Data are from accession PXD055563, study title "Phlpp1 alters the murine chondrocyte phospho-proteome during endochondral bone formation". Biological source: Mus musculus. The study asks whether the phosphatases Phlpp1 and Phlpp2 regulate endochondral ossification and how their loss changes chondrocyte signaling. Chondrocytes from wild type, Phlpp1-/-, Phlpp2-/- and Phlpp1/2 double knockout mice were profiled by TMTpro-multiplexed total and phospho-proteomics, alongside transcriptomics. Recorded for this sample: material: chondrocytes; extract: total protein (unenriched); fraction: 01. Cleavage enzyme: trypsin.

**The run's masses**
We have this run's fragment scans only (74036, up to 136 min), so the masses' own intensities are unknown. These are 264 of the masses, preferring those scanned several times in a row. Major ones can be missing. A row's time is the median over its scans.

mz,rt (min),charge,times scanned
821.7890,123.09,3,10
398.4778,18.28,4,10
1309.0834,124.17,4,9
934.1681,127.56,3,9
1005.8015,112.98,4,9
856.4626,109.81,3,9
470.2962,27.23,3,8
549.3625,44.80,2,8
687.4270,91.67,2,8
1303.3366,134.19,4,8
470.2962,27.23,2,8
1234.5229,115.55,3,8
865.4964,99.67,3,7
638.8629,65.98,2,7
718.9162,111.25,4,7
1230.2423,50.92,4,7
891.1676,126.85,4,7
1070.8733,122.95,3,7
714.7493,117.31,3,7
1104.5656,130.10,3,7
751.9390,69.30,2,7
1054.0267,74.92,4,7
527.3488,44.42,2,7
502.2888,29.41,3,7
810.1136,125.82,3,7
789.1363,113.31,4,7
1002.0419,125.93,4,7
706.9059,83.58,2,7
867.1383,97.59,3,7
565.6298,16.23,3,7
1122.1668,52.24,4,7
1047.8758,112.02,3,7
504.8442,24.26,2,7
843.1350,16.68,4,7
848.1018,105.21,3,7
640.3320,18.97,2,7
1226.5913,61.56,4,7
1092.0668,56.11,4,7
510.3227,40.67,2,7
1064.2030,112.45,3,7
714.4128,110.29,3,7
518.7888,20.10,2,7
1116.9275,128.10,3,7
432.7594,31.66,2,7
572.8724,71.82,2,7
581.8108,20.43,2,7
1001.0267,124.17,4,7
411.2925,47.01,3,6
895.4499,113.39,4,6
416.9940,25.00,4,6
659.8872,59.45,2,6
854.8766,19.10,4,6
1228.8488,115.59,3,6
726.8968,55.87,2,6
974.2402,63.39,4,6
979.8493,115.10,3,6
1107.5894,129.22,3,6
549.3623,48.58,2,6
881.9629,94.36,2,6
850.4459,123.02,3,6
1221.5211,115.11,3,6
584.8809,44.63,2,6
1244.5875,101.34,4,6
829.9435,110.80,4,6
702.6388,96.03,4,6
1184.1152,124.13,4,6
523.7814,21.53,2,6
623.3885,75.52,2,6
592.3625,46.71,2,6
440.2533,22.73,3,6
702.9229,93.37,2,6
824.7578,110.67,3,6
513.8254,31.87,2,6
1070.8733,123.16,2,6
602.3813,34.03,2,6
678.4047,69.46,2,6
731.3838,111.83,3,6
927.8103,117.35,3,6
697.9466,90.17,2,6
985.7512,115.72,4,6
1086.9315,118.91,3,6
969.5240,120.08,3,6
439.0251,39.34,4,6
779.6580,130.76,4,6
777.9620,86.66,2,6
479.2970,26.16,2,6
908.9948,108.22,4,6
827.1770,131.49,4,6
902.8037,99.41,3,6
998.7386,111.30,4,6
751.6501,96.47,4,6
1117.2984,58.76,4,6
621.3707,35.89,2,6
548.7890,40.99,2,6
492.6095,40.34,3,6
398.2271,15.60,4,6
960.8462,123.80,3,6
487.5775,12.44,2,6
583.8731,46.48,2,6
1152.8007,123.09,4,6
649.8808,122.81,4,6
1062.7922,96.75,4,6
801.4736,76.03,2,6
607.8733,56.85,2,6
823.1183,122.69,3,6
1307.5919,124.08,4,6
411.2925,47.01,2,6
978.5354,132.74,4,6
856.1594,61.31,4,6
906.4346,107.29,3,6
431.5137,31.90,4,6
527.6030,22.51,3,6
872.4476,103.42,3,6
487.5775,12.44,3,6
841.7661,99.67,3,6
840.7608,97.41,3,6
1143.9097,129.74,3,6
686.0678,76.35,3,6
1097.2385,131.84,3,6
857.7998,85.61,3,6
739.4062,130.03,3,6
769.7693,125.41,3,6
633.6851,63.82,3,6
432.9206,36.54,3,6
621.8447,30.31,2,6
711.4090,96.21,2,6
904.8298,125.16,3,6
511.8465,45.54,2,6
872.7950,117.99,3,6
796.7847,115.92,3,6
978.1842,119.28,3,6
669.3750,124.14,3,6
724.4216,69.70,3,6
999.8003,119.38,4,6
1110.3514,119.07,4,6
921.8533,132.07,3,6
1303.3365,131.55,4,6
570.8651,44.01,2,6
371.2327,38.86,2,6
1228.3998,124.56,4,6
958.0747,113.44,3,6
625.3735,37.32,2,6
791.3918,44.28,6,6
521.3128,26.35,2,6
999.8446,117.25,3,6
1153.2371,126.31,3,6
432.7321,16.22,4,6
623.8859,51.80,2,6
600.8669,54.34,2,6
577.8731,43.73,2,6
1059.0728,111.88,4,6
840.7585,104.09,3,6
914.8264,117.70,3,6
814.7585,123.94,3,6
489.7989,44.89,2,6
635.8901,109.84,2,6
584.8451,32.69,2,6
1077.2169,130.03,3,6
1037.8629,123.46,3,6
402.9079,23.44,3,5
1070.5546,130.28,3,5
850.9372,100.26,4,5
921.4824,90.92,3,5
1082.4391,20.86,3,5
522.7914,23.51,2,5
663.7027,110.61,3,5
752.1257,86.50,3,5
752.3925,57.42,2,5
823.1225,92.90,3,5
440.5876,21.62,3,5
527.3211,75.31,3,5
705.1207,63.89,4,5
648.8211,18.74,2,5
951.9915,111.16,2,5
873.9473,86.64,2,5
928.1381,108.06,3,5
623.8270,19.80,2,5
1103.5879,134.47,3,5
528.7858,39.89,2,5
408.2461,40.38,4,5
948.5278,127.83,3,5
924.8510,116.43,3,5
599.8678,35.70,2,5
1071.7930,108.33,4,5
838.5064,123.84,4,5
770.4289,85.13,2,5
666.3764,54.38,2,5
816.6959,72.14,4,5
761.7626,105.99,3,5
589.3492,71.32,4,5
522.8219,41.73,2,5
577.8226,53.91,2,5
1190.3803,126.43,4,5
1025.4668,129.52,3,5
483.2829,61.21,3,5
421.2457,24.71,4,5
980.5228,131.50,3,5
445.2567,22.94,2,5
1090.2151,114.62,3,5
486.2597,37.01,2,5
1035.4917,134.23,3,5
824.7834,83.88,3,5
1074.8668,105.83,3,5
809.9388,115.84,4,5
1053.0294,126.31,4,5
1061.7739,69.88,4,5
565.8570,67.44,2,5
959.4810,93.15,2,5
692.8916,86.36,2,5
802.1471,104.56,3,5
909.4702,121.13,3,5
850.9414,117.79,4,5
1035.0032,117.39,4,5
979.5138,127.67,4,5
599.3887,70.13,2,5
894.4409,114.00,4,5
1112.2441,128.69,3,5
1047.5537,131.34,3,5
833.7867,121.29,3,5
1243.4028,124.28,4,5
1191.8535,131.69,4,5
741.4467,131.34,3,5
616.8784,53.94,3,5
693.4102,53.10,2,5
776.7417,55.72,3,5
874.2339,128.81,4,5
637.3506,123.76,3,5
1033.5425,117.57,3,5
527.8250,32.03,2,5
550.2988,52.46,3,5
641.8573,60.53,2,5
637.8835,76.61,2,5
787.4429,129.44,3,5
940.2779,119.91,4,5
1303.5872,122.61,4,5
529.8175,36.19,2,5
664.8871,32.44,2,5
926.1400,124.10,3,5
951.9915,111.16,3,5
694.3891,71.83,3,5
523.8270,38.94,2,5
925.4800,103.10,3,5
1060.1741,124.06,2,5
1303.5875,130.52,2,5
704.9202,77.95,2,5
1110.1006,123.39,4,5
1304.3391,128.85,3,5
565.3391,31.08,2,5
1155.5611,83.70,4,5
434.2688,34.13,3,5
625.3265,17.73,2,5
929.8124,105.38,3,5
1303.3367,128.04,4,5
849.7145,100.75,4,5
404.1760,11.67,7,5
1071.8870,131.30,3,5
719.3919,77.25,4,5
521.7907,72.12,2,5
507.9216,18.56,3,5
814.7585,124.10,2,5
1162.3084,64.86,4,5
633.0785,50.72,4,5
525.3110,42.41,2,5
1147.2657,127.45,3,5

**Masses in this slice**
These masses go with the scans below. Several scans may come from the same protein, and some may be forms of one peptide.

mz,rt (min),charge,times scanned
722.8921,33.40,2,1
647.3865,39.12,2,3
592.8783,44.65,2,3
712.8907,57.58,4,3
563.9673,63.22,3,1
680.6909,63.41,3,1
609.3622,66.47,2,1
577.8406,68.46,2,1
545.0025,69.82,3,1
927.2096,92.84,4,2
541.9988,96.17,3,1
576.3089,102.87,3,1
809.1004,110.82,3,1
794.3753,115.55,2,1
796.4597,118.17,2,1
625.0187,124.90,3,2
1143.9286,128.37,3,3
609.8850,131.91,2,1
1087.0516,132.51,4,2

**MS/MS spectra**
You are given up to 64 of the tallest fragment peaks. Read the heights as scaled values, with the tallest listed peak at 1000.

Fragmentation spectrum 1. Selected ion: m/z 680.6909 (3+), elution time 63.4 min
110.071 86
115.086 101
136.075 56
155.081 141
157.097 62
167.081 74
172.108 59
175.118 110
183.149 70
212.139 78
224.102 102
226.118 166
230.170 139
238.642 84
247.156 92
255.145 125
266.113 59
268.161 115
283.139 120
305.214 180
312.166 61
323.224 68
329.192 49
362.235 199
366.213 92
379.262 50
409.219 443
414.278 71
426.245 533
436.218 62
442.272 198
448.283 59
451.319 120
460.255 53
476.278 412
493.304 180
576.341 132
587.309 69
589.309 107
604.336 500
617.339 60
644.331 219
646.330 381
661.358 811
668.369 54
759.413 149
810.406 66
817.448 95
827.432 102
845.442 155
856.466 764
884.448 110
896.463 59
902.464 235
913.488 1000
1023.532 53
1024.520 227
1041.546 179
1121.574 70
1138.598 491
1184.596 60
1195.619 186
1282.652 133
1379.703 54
Rank 1: [TMTpro]-GNQGPSGPQGPLGYPGPR (secure)
Protein: Collagen alpha-2(XI) chain (Col11a2, Q64739)
Interpreted peaks: 913.488 is y9, 661.358 is b4, 856.466 is y8, 426.245 is y4, 604.336 is b3, 1138.598 is y11, 409.219 is y4-17, 476.278 is b2, 646.330 is y6, 902.464 is b7, 1024.520 is y10-17, 644.331 is b4-17, 362.235 is b1, 1195.619 is y12, 305.214 is intact tag, 1041.546 is y10, 226.118 is PQ internal, 845.442 is b6, 759.413 is y7, 155.081 is GP internal, 1282.652 is y13, 576.341 is a3, 255.145 is y2-17, 283.139 is QGP internal, 884.448 is b7-18, 175.118 is y1, 589.309 is y5, 827.432 is b6-18, 817.448 is a6, 1121.574 is y11-17, 587.309 is b3-17, 312.166 is y3-17, 1184.596 is b10, 896.463 is y9-17, 448.283 is a2, 136.075 is immonium Y, 1379.703 is y14, 329.192 is y3

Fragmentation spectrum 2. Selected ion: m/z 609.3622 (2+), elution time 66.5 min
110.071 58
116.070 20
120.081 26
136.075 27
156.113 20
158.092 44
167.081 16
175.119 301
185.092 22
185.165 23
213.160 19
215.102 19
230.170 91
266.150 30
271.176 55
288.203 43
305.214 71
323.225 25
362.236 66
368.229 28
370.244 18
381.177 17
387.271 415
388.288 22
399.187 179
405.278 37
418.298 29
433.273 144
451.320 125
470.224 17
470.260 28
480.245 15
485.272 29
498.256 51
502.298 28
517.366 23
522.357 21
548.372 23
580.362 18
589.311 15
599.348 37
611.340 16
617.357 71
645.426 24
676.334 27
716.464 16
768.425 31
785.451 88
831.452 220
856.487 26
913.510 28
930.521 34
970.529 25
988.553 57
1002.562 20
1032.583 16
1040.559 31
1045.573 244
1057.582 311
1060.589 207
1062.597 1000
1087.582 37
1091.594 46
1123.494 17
Rank 1: [TMTpro]-GAPSVDVLR (secure)
Protein: Collagen alpha-2(XI) chain (Col11a2, Q64739)
Interpreted peaks: 387.271 is y3, 175.119 is y1, 831.452 is b6, 399.187 is PSVD internal, 433.273 is b2, 785.451 is y7, 305.214 is intact tag, 617.357 is b4, 362.236 is b1, 271.176 is y2-17, 498.256 is PSVDV internal, 158.092 is y1-17, 288.203 is y2, 599.348 is b4-18, 405.278 is a2, 930.521 is b7, 768.425 is y7-17, 485.272 is y4-17, 502.298 is y4, 856.487 is y8, 370.244 is y3-17, 611.340 is PSVDVL internal

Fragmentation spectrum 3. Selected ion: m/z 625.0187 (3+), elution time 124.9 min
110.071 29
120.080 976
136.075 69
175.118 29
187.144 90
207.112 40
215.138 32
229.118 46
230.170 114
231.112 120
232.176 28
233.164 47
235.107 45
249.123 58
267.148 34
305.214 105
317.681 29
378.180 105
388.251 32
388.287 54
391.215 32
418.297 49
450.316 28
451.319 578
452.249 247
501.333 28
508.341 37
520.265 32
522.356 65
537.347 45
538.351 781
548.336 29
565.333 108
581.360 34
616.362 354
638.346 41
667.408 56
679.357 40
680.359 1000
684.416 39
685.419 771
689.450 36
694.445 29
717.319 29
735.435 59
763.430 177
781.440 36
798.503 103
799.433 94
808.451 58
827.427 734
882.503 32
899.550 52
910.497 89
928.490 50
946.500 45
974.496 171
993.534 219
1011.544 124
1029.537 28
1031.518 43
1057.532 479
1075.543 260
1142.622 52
Rank 1: [TMTpro]-M[Oxidation]LDFFTIFSK[TMTpro] (secure)
Protein: Signal recognition particle receptor subunit alpha (Srpra, Q9DBG7)
Interpreted peaks: 680.359 is b3, 120.080 is immonium F, 538.351 is y2, 685.419 is y3, 827.427 is b4, 451.319 is y1, 1057.532 is b6-18, 616.362 is b3-64, 1075.543 is b6, 452.249 is b1, 763.430 is b4-64, 974.496 is b5, 1011.544 is b6-64, 231.112 is FT-18 internal, 565.333 is b2, 305.214 is intact tag, 798.503 is y4, 799.433 is a4, 187.144 is TI-28 internal, 910.497 is b5-64, 249.123 is FT internal, 667.408 is y3-18, 899.550 is y5, 229.118 is LD internal, 235.107 is FS internal, 946.500 is a5, 207.112 is FS-28 internal, 215.138 is TI internal, 501.333 is b2-64

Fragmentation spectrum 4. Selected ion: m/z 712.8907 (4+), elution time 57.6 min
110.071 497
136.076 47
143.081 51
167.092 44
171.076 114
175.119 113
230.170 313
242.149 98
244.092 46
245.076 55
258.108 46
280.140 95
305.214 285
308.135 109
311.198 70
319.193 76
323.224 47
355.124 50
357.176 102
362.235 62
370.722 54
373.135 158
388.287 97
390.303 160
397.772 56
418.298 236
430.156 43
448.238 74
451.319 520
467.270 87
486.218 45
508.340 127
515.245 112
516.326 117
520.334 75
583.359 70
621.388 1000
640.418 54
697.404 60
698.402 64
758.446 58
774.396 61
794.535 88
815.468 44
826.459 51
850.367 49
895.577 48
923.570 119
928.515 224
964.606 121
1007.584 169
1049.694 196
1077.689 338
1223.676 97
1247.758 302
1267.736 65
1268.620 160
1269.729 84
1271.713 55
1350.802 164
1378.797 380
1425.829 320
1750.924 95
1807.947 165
Rank 1: [TMTpro]-GK[TMTpro]P[Oxidation]GLP[Oxidation]GMP[Oxidation]GSDGLP[Oxidation]GHP[Oxidation]GK[TMTpro] (favoured)
Protein: Collagen alpha-2(XI) chain (Col11a2, Q64739), if the peptide is right
Interpreted peaks: 621.388 is y3, 451.319 is y1, 110.071 is immonium H, 1378.797 is b8, 1077.689 is b5, 1247.758 is b7, 305.214 is intact tag, 928.515 is y6, 1049.694 is a5, 1807.947 is b13, 1350.802 is a8, 373.135 is P[Oxidation]GSD internal, 508.340 is y2, 964.606 is b4, 171.076 is P[Oxidation]G internal, 308.135 is P[Oxidation]GH internal, 1750.924 is b12, 794.535 is b2, 311.198 is y3(2+), 362.235 is b1, 758.446 is y4, 397.772 is b2(2+), 143.081 is P[Oxidation]G-28 internal, 258.108 is P[Oxidation]GS internal, 815.468 is y5, 430.156 is P[Oxidation]GSDG internal

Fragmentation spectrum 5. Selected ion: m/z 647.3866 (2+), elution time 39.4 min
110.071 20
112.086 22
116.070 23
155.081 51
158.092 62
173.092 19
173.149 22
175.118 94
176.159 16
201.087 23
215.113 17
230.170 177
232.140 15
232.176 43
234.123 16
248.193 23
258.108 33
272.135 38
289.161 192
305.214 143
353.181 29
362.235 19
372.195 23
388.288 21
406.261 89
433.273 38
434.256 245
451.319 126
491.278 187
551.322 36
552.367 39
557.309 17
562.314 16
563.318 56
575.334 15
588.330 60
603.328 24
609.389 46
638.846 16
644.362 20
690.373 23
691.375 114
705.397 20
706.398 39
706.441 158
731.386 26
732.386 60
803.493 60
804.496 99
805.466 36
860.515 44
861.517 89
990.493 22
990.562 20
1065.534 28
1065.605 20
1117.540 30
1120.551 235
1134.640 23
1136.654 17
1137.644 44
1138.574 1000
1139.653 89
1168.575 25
Rank 1: [TMTpro]-EGPPGTK[TMTpro] (secure)
Protein: Collagen alpha-2(XI) chain (Col11a2, Q64739)
Interpreted peaks: 434.256 is b1, 491.278 is b2, 706.441 is y4, 305.214 is intact tag, 451.319 is y1, 406.261 is a1, 588.330 is b3, 803.493 is y5, 609.389 is y3, 860.515 is y6, 552.367 is y2, 353.181 is PPGT internal

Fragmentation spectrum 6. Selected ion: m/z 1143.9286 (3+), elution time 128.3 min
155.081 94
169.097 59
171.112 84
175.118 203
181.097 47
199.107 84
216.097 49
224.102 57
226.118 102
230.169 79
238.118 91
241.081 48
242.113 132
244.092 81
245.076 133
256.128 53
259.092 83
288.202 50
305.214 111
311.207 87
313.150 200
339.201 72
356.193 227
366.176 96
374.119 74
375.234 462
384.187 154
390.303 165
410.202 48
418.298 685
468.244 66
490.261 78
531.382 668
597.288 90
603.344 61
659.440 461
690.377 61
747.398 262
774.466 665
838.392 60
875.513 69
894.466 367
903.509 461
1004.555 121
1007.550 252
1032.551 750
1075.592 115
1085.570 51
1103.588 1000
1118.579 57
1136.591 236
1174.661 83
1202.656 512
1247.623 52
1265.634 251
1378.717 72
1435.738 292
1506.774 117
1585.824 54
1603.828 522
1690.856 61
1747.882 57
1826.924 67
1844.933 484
Rank 1: [TMTpro]-LIQDEEAVPTGGAPGSPAGLEEIFGSLDSLR (secure)
Protein: Collagen alpha-2(XI) chain (Col11a2, Q64739)
Interpreted peaks: 1103.588 is b7, 1032.551 is b6, 418.298 is b1, 531.382 is b2, 774.466 is b4, 1603.828 is y15, 1202.656 is b8, 1844.933 is y18, 375.234 is y3, 903.509 is b5, 659.440 is b3, 894.466 is y8, 1435.738 is y13, 747.398 is y7, 1007.550 is y9, 1265.634 is y11, 1136.591 is y10, 175.118 is y1, 313.150 is PTGG internal, 390.303 is a1, 384.187 is PTGGA internal, 245.076 is DE internal, 242.113 is PGS internal, 1004.555 is a6, 1506.774 is y14, 1075.592 is a7, 305.214 is intact tag, 226.118 is GAP internal, 155.081 is PG internal, 238.118 is PTG-18 internal, 597.288 is PAGLEE internal, 171.112 is AV internal, 199.107 is PT internal, 1174.661 is a8, 259.092 is EE internal, 244.092 is QD internal, 490.261 is y4, 374.119 is DEE internal, 1378.717 is y12, 339.201 is PAGL internal, 875.513 is a5, 468.244 is PAGLE internal, 690.377 is y6, 603.344 is y5, 1690.856 is y16, 169.097 is AP internal, 224.102 is PGS-18 internal, 1118.579 is y10-18, 1747.882 is y17, 1585.824 is b13, 256.128 is PTG internal, 1247.623 is y11-18, 1085.570 is b7-18, 288.202 is y2, 216.097 is TGG internal, 241.081 is EE-18 internal, 410.202 is PGSPA internal, 181.097 is PT-18 internal

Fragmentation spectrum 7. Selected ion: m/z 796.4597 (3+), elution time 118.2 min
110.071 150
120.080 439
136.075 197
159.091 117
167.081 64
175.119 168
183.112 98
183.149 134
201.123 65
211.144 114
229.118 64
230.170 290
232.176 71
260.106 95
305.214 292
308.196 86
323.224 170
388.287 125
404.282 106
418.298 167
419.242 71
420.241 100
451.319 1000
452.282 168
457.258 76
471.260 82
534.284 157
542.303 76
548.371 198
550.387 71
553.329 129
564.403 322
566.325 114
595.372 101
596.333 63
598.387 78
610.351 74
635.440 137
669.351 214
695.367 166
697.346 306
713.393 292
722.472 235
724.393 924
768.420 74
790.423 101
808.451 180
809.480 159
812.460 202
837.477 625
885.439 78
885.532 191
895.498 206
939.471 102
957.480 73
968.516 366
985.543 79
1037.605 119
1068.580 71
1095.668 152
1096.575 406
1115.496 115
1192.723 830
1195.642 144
Rank 1: [TMTpro]-FTGNIMQVPPLYSALK[TMTpro] (secure)
Protein: Pseudouridylate synthase TRUB1 (Trub1, Q8C0D0)
Interpreted peaks: 451.319 is y1, 724.393 is b4, 1192.723 is y8, 837.477 is b5, 120.080 is immonium F, 1096.575 is b7, 968.516 is b6, 564.403 is y2, 305.214 is intact tag, 722.472 is y4, 136.075 is immonium Y, 885.532 is y5, 452.282 is b1, 809.480 is a5, 1095.668 is y7, 1195.642 is b8, 635.440 is y3, 183.149 is PL-28 internal, 553.329 is b2, 211.144 is PL internal, 260.106 is MQ internal, 308.196 is PPL internal, 471.260 is PPLY internal, 610.351 is b3, 1068.580 is a7

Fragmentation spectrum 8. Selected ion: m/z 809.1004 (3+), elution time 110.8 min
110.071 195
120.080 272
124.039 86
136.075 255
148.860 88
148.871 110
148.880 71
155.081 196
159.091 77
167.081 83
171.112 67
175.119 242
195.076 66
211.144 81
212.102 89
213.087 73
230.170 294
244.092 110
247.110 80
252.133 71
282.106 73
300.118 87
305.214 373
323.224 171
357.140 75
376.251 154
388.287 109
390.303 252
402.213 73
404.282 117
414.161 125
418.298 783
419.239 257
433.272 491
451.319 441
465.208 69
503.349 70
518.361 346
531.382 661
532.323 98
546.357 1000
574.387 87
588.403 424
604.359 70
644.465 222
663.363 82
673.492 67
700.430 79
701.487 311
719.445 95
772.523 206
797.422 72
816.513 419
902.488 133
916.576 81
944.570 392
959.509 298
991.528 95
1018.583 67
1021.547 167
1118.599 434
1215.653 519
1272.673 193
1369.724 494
Rank 1: [TMTpro]-AGLPGSDGPPGPPGTSLMLPFR (secure)
Protein: Collagen alpha-2(XI) chain (Col11a2, Q64739)
Interpreted peaks: 546.357 is b3, 1215.653 is y11, 1369.724 is y13, 433.272 is b2, 1118.599 is y10, 305.214 is intact tag, 518.361 is a3, 959.509 is b8, 120.080 is immonium F, 419.239 is y3, 175.119 is y1, 1272.673 is y12, 1021.547 is y9, 376.251 is b1, 902.488 is b7, 414.161 is PGSDG internal, 532.323 is y4, 663.363 is y5, 700.430 is b5, 357.140 is PGSD internal, 402.213 is y3-17, 252.133 is GPP internal

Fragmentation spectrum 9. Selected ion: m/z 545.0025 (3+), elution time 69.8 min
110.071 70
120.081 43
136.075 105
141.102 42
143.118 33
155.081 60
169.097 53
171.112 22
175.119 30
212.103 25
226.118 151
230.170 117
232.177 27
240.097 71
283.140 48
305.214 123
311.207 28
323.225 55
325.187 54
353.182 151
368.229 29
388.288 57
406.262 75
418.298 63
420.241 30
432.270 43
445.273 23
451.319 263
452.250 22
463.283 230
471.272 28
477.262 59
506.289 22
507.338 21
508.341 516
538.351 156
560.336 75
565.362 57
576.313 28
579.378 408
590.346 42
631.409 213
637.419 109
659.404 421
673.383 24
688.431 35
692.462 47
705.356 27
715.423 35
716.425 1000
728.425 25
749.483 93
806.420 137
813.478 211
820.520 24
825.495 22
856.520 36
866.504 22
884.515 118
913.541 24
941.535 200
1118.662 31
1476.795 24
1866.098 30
Rank 1: [TMTpro]-TGPVGPAGLAGK[TMTpro] (secure)
Protein: Collagen alpha-2(XI) chain (Col11a2, Q64739)
Interpreted peaks: 716.425 is b5, 508.341 is y2, 659.404 is b4, 579.378 is y3, 451.319 is y1, 463.283 is b2, 631.409 is a4, 813.478 is b6, 941.535 is b8, 226.118 is GPA internal, 305.214 is intact tag, 884.515 is b7, 749.483 is y5, 560.336 is b3, 406.262 is b1, 155.081 is GP internal, 325.187 is VGPA internal, 169.097 is PA internal, 283.140 is GPAG internal, 692.462 is y4, 141.102 is PA-28 internal, 856.520 is a7, 688.431 is a5, 143.118 is GL-28 internal, 913.541 is a8, 820.520 is y6, 445.273 is b2-18, 866.504 is b7-18, 171.112 is GL internal

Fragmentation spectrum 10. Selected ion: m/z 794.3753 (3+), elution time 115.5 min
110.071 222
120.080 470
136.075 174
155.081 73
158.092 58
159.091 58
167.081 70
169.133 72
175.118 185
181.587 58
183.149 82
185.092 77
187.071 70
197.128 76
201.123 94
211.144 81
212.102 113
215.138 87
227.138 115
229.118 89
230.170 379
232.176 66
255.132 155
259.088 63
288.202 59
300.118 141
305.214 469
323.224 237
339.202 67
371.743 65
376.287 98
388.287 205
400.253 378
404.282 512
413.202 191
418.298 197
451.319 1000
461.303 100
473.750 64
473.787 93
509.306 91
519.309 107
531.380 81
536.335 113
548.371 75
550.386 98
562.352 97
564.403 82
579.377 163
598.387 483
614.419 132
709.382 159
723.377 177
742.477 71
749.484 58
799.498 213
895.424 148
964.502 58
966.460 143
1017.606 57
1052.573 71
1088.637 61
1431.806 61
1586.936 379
Rank 1: unidentified

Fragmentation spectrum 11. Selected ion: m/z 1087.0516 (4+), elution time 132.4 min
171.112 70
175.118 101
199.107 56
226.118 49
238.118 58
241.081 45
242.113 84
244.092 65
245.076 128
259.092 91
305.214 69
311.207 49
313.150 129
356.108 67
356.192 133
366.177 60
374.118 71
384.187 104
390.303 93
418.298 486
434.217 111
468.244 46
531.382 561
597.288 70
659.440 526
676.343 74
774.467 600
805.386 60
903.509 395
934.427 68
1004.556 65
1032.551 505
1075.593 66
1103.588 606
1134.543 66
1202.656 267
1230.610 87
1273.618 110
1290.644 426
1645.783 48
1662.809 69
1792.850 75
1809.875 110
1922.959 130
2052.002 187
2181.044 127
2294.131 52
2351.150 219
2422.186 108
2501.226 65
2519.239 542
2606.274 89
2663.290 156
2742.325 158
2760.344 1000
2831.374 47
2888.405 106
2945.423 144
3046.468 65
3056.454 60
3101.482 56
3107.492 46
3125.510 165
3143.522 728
Against scan 6, the neutral mass is about 915.41 Da heavier. The peaks in common include scan 6's b2, b3, b4, b5, b6, b7, b8 and y1. Shifted by that mass: scan 6's y3 to 1290.644 (y10 here), y7 to 1662.809 (y14 here), y8 to 1809.875 (y15 here), y9 to 1922.959 (y16 here), y10 to 2052.002 (y17 here).
Rank 1: [TMTpro]-LIQDEEAVPTGGAPGSPAGLEEIFGSLDSLREEIEQMR (secure)
Protein: Collagen alpha-2(XI) chain (Col11a2, Q64739)
Interpreted peaks: 2760.344 is y25, 3143.522 is y30, 1103.588 is b7, 774.467 is b4, 531.382 is b2, 2519.239 is y22, 659.440 is b3, 1032.551 is b6, 418.298 is b1, 1290.644 is y10, 903.509 is b5, 1202.656 is b8, 2351.150 is y20, 2052.002 is y17, 2742.325 is y25-18, 2663.290 is y24, 2945.423 is y28, 1922.959 is y16, 313.150 is PTGG internal, 245.076 is DE internal, 2181.044 is y18, 434.217 is y3, 1809.875 is y15, 1273.618 is y10-17, 2422.186 is y21, 2888.405 is y27, 384.187 is PTGGA internal, 175.118 is y1, 390.303 is a1, 259.092 is EE internal, 2606.274 is y23, 242.113 is PGS internal, 1792.850 is y15-17, 676.343 is y5, 374.118 is DEE internal, 171.112 is AV internal, 597.288 is PAGLEE internal, 305.214 is intact tag, 1662.809 is y14, 934.427 is y7, 356.108 is DEE-18 internal, 1075.593 is a7, 244.092 is QD internal, 1004.556 is a6, 3046.468 is y29, 2501.226 is y22-18, 805.386 is y6, 199.107 is PT internal, 2294.131 is y19, 226.118 is GAP internal, 1645.783 is y14-17, 2831.374 is y26, 468.244 is PAGLE internal, 241.081 is EE-18 internal

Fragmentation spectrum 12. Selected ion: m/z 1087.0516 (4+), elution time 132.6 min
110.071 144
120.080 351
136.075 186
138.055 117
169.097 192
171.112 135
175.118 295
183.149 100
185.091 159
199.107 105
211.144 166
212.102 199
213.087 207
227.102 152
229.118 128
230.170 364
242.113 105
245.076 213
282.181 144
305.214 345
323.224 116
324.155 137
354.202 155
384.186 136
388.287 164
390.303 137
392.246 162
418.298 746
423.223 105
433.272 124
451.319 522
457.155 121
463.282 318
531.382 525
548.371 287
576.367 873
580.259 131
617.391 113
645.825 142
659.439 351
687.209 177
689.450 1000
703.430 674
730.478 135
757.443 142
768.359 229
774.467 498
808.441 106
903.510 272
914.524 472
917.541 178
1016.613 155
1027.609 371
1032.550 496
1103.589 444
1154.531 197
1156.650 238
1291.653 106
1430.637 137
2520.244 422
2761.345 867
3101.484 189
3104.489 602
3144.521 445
The same precursor as scan 11 and at about the same time. Shared peaks include scan 11's b1, b2, b3, b4, b5, b6, b7 and y1.
Rank 1: [TMTpro]-LIQDEEAVPTGGAPGSPAGLEEIFGSLDSLREEIEQMR (uncertain)
Protein: Collagen alpha-2(XI) chain (Col11a2, Q64739), if the peptide is right
Interpreted peaks: 418.298 is b1, 531.382 is b2, 774.467 is b4, 1032.550 is b6, 1103.589 is b7, 659.439 is b3, 120.080 is immonium F, 305.214 is intact tag, 175.118 is y1, 903.510 is b5, 757.443 is b4-17, 645.825 is y10(2+), 390.303 is a1, 384.186 is PTGGA internal, 242.113 is PGS internal

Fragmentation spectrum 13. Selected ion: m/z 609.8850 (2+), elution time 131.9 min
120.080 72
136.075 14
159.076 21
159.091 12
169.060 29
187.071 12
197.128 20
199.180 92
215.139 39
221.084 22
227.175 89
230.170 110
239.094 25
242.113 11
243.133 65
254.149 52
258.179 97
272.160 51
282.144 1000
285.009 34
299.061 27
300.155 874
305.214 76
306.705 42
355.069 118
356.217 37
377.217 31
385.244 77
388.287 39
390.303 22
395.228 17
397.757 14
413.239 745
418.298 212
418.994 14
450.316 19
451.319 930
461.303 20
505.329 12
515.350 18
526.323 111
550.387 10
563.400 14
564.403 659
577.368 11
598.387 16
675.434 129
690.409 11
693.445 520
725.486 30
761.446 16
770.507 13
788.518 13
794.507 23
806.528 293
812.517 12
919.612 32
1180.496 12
Rank 1: LDALLLEK[TMTpro] (uncertain) or LDALLELK[TMTpro] (outside chance)
These differ by one swap of neighbours.
Protein: GRIP and coiled-coil domain-containing protein 2 (Gcc2, Q8CHG3), if the peptide is right
Interpreted peaks (best match): 282.144 is b3-18, 451.319 is y1, 300.155 is b3, 413.239 is b4, 693.445 is y3, 806.528 is y4, 675.434 is y3-18, 526.323 is b5, 199.180 is LL-28 internal, 227.175 is LL internal, 385.244 is a4, 305.214 is intact tag, 243.133 is LE internal, 272.160 is a3, 215.139 is LE-28 internal, 356.217 is LLE internal, 919.612 is y5, 159.076 is DA-28 internal, 395.228 is b4-18, 788.518 is y4-18, 187.071 is DA internal

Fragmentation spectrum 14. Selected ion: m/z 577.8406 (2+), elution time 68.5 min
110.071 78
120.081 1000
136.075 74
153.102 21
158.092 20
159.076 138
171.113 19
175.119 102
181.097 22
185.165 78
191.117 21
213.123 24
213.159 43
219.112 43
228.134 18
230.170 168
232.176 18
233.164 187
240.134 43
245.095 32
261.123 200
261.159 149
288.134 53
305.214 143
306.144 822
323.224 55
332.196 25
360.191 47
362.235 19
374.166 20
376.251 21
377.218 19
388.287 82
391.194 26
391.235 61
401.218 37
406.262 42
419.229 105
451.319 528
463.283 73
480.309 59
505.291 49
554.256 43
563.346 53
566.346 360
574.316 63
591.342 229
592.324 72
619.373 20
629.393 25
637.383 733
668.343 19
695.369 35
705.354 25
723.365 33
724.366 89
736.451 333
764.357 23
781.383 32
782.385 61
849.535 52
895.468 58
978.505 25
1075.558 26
Rank 1: AVFTVDAK[TMTpro] (probable) or AVFTVADK[TMTpro] (outside chance)
These differ by one swap of neighbours.
Protein: PAS domain-containing serine/threonine-protein kinase (Pask, Q8CEE6)
Interpreted peaks (best match): 120.081 is immonium F, 637.383 is y3, 451.319 is y1, 736.451 is y4, 305.214 is intact tag, 419.229 is b4, 391.235 is a4, 401.218 is b4-18, 153.102 is b2-18, 619.373 is y3-18, 171.113 is b2

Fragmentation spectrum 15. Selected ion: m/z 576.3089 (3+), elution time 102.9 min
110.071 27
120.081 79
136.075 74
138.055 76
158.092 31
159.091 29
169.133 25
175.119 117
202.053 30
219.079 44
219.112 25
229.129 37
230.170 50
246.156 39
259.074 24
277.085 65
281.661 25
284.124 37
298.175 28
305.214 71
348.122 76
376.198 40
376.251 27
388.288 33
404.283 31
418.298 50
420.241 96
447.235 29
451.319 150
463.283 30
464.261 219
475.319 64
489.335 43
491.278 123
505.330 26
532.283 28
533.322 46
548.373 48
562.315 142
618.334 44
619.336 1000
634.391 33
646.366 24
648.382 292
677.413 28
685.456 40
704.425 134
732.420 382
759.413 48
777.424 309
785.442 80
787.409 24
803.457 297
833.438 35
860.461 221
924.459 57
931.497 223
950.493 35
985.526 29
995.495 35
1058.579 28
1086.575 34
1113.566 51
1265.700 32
Rank 1: [TMTpro]-DAAGIAM[Oxidation]EAIAFAR (secure)
Protein: Signal recognition particle receptor subunit alpha (Srpra, Q9DBG7)
Interpreted peaks: 619.336 is b4, 732.420 is b5, 777.424 is y7, 803.457 is b6, 648.382 is y6, 931.497 is y9-64, 860.461 is y8-64, 464.261 is y4, 562.315 is b3, 704.425 is a5, 491.278 is b2, 175.119 is y1, 420.241 is b1, 785.442 is b6-18, 120.081 is immonium F, 348.122 is AM[Oxidation]E internal, 305.214 is intact tag, 277.085 is M[Oxidation]E internal, 924.459 is y8, 759.413 is y7-18, 219.079 is AM[Oxidation] internal, 376.198 is y3-17, 246.156 is y2, 229.129 is y2-17, 950.493 is b7, 995.495 is y9, 1086.575 is b9-64, 158.092 is y1-17, 463.283 is a2, 447.235 is y4-17, 219.112 is AF internal, 259.074 is M[Oxidation]E-18 internal

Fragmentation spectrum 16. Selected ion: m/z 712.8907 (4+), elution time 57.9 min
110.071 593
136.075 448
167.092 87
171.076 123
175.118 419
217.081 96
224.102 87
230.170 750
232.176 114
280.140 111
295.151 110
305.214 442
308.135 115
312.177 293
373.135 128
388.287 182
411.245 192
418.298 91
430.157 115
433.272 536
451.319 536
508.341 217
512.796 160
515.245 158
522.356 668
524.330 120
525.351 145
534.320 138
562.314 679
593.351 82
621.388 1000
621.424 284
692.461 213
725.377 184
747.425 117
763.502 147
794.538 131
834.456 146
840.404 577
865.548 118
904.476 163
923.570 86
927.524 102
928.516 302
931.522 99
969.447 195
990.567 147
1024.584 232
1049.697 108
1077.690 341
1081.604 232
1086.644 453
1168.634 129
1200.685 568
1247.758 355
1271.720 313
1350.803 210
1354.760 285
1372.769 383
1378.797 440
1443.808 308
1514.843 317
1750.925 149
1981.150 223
Rank 1: [TMTpro]-GK[TMTpro]P[Oxidation]GLP[Oxidation]GMP[Oxidation]GSDGLP[Oxidation]GHP[Oxidation]GK[TMTpro] (favoured)
Protein: Collagen alpha-2(XI) chain (Col11a2, Q64739), if the peptide is right
Interpreted peaks: 621.388 is y3, 110.071 is immonium H, 451.319 is y1, 305.214 is intact tag, 1378.797 is b8, 1247.758 is b7, 1077.690 is b5, 928.516 is y6, 1081.604 is y8-17, 508.341 is y2, 1350.803 is a8, 904.476 is b13(2+), 1750.925 is b12, 794.538 is b2, 373.135 is P[Oxidation]GSD internal, 308.135 is P[Oxidation]GH internal, 430.157 is P[Oxidation]GSDG internal, 1049.697 is a5

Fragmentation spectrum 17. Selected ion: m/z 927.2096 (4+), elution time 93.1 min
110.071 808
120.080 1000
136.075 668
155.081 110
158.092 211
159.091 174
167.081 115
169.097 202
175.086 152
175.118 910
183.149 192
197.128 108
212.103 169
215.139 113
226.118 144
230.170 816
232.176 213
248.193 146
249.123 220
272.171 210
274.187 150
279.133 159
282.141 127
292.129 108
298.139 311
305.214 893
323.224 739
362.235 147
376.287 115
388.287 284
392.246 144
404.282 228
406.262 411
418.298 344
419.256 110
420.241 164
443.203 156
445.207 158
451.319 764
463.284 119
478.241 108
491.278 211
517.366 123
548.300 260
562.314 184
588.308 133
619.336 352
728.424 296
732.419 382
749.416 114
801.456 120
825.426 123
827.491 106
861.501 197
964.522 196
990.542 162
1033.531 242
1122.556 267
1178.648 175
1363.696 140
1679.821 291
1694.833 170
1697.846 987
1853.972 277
Rank 1: none found

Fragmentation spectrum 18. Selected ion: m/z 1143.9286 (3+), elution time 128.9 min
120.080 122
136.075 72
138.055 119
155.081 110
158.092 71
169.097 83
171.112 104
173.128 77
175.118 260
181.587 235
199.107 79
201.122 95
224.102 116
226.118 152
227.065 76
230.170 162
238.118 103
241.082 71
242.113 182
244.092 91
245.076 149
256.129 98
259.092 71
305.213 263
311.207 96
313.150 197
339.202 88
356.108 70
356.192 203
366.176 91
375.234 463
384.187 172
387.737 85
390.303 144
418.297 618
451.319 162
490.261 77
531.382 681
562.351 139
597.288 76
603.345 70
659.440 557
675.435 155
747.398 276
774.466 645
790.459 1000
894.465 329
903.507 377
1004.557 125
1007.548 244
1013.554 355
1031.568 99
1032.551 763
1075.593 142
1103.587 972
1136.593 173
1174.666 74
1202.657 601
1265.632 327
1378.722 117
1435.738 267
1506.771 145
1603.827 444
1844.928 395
The same precursor as scan 6. Shared peaks include that scan's y9, y10, y11, y12, y13, y14, y15 and y18.
Rank 1: [TMTpro]-LIQDEEAVPTGGAPGSPAGLEEIFGSLDSLR (secure)
Protein: Collagen alpha-2(XI) chain (Col11a2, Q64739)
Interpreted peaks: 1103.587 is b7, 1032.551 is b6, 531.382 is b2, 774.466 is b4, 418.297 is b1, 1202.657 is b8, 659.440 is b3, 375.234 is y3, 1603.827 is y15, 1844.928 is y18, 903.507 is b5, 894.465 is y8, 1265.632 is y11, 747.398 is y7, 1435.738 is y13, 305.213 is intact tag, 175.118 is y1, 1007.548 is y9, 313.150 is PTGG internal, 242.113 is PGS internal, 1136.593 is y10, 384.187 is PTGGA internal, 226.118 is GAP internal, 245.076 is DE internal, 1506.771 is y14, 390.303 is a1, 1075.593 is a7, 1004.557 is a6, 120.080 is immonium F, 1378.722 is y12, 224.102 is PGS-18 internal, 155.081 is PG internal, 171.112 is AV internal, 238.118 is PTG-18 internal, 256.129 is PTG internal, 201.122 is SL internal, 244.092 is QD internal, 339.202 is PAGL internal, 169.097 is AP internal, 199.107 is PT internal, 490.261 is y4, 173.128 is SL-28 internal, 597.288 is PAGLEE internal, 227.065 is DE-18 internal, 1174.666 is a8, 158.092 is y1-17, 259.092 is EE internal, 241.082 is EE-18 internal, 603.345 is y5

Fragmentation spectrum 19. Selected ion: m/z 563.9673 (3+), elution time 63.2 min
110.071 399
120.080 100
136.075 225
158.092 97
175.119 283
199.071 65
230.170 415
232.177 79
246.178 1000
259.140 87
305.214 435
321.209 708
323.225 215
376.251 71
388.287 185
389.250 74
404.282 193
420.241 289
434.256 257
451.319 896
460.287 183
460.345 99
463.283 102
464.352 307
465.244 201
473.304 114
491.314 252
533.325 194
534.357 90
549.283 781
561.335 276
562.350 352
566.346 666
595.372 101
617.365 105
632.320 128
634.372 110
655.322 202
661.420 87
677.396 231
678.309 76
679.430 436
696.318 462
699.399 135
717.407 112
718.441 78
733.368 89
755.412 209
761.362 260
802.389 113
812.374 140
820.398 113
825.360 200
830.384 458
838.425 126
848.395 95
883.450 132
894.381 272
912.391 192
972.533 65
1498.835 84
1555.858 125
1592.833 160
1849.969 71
Rank 1: [TMTpro]-EDM[Oxidation]ESVLDK[TMTpro] (secure)
Protein: Signal recognition particle receptor subunit alpha (Srpra, Q9DBG7)
Interpreted peaks: 451.319 is y1, 549.283 is b2, 566.346 is y2, 696.318 is b3, 679.430 is y3, 305.214 is intact tag, 894.381 is b5-18, 761.362 is b4-64, 434.256 is b1, 825.360 is b4, 912.391 is b5, 632.320 is b3-64, 848.395 is b5-64, 661.420 is y3-18, 678.309 is b3-18

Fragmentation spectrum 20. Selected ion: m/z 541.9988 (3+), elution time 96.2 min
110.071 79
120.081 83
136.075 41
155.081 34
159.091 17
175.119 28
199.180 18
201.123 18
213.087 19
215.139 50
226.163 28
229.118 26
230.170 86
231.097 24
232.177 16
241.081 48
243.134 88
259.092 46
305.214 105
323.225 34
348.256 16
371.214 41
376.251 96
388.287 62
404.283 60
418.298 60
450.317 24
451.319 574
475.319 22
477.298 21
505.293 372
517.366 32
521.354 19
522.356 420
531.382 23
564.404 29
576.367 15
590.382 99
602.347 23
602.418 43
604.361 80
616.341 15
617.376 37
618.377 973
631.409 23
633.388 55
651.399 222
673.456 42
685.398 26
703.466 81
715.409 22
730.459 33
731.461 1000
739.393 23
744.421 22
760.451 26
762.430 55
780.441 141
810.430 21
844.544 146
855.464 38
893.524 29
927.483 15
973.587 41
Rank 1: [TMTpro]-AELLLEEAK[TMTpro] (secure)
Protein: Laminin subunit beta-1 (Lamb1, P02469)
Interpreted peaks: 731.461 is b4, 618.377 is b3, 451.319 is y1, 522.356 is y2, 505.293 is b2, 651.399 is y3, 844.544 is b5, 780.441 is y4, 305.214 is intact tag, 590.382 is a3, 376.251 is b1, 243.134 is EL internal, 703.466 is a4, 762.430 is y4-18, 633.388 is y3-18, 215.139 is EL-28 internal, 241.081 is EE-18 internal, 259.092 is EE internal, 973.587 is b6, 893.524 is y5, 226.163 is y1(2+), 231.097 is EE-28 internal, 477.298 is a2, 348.256 is a1

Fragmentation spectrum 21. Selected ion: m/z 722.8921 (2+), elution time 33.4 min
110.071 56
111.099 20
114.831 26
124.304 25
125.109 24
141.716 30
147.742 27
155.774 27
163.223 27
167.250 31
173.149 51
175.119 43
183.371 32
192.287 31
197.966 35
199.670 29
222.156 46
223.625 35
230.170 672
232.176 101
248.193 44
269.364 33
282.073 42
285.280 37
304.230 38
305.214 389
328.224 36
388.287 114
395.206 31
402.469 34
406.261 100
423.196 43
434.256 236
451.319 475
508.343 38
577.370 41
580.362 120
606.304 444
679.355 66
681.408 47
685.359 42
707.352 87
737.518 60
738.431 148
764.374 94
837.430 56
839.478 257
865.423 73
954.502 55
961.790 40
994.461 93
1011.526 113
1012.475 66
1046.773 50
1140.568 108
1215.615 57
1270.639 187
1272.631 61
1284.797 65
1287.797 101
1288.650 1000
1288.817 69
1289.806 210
Rank 1: [TMTpro]-EGDTGTEK[TMTpro] (secure)
Protein: High mobility group nucleosome-binding domain-containing protein 5 (Hmgn5, Q9JL35)
Interpreted peaks: 451.319 is y1, 606.304 is b3, 305.214 is intact tag, 839.478 is y5, 434.256 is b1, 738.431 is y4, 580.362 is y2, 1011.526 is y7, 406.261 is a1, 764.374 is b5, 994.461 is b7, 707.352 is b4, 865.423 is b6, 679.355 is a4, 837.430 is a6, 954.502 is y6, 681.408 is y3

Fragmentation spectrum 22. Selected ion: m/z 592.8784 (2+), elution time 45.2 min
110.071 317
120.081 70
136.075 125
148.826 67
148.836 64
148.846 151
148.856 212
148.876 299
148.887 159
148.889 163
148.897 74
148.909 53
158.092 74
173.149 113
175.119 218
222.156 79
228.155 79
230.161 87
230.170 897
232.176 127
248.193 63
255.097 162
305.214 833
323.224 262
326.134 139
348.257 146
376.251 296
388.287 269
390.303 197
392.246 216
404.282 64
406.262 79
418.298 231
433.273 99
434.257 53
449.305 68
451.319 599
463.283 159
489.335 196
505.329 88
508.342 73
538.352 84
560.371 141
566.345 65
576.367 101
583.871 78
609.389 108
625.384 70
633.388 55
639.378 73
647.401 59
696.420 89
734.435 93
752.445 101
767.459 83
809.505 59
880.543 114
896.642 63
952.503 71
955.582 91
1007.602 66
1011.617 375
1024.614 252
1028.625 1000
Rank 1: no confident match

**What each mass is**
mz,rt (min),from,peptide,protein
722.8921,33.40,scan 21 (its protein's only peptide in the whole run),[TMTpro]-EGDTGTEK[TMTpro],Hmgn5 (rests on one peptide)
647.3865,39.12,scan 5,[TMTpro]-EGPPGTK[TMTpro],Col11a2
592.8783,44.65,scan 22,unassigned,-
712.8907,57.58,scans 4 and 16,[TMTpro]-GK[TMTpro]P[Oxidation]GLP[Oxidation]GMP[Oxidation]GSDGLP[Oxidation]GHP[Oxidation]GK[TMTpro] (uncertain),"Col11a2, if the peptide is right"
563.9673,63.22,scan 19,[TMTpro]-EDM[Oxidation]ESVLDK[TMTpro],Srpra
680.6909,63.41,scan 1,[TMTpro]-GNQGPSGPQGPLGYPGPR,Col11a2
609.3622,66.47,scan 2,[TMTpro]-GAPSVDVLR,Col11a2
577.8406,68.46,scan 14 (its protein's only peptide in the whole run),AVFTVDAK[TMTpro],Pask (rests on one peptide)
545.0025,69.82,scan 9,[TMTpro]-TGPVGPAGLAGK[TMTpro],Col11a2
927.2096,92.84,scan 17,unassigned,-
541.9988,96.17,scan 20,[TMTpro]-AELLLEEAK[TMTpro],Lamb1
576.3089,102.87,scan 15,[TMTpro]-DAAGIAM[Oxidation]EAIAFAR,Srpra
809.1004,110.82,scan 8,[TMTpro]-AGLPGSDGPPGPPGTSLMLPFR,Col11a2
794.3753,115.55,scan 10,unassigned,-
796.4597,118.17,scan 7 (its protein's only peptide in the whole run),[TMTpro]-FTGNIMQVPPLYSALK[TMTpro],Trub1 (rests on one peptide)
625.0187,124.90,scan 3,[TMTpro]-M[Oxidation]LDFFTIFSK[TMTpro],Srpra
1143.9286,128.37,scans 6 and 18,[TMTpro]-LIQDEEAVPTGGAPGSPAGLEEIFGSLDSLR,Col11a2
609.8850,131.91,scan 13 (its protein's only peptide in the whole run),LDALLLEK[TMTpro] (uncertain),"Gcc2, if the peptide is right (rests on one peptide)"
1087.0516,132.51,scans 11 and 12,[TMTpro]-LIQDEEAVPTGGAPGSPAGLEEIFGSLDSLREEIEQMR,Col11a2

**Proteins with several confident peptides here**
- Scans 1, 2, 5, 6, 8, 9, 11 and 18: 7 peptides of Collagen alpha-2(XI) chain (Col11a2, Q64739). These scans cover residues 28-36, 434-455, 696-720, 1350-1361 and 1521-1558 of its 1736 residues. Scans 4, 12 and 16 may belong here too.
- Scans 3, 15 and 19: 3 peptides of Signal recognition particle receptor subunit alpha (Srpra, Q9DBG7). These scans cover residues 1-10, 334-342 and 495-508 of its 636 residues.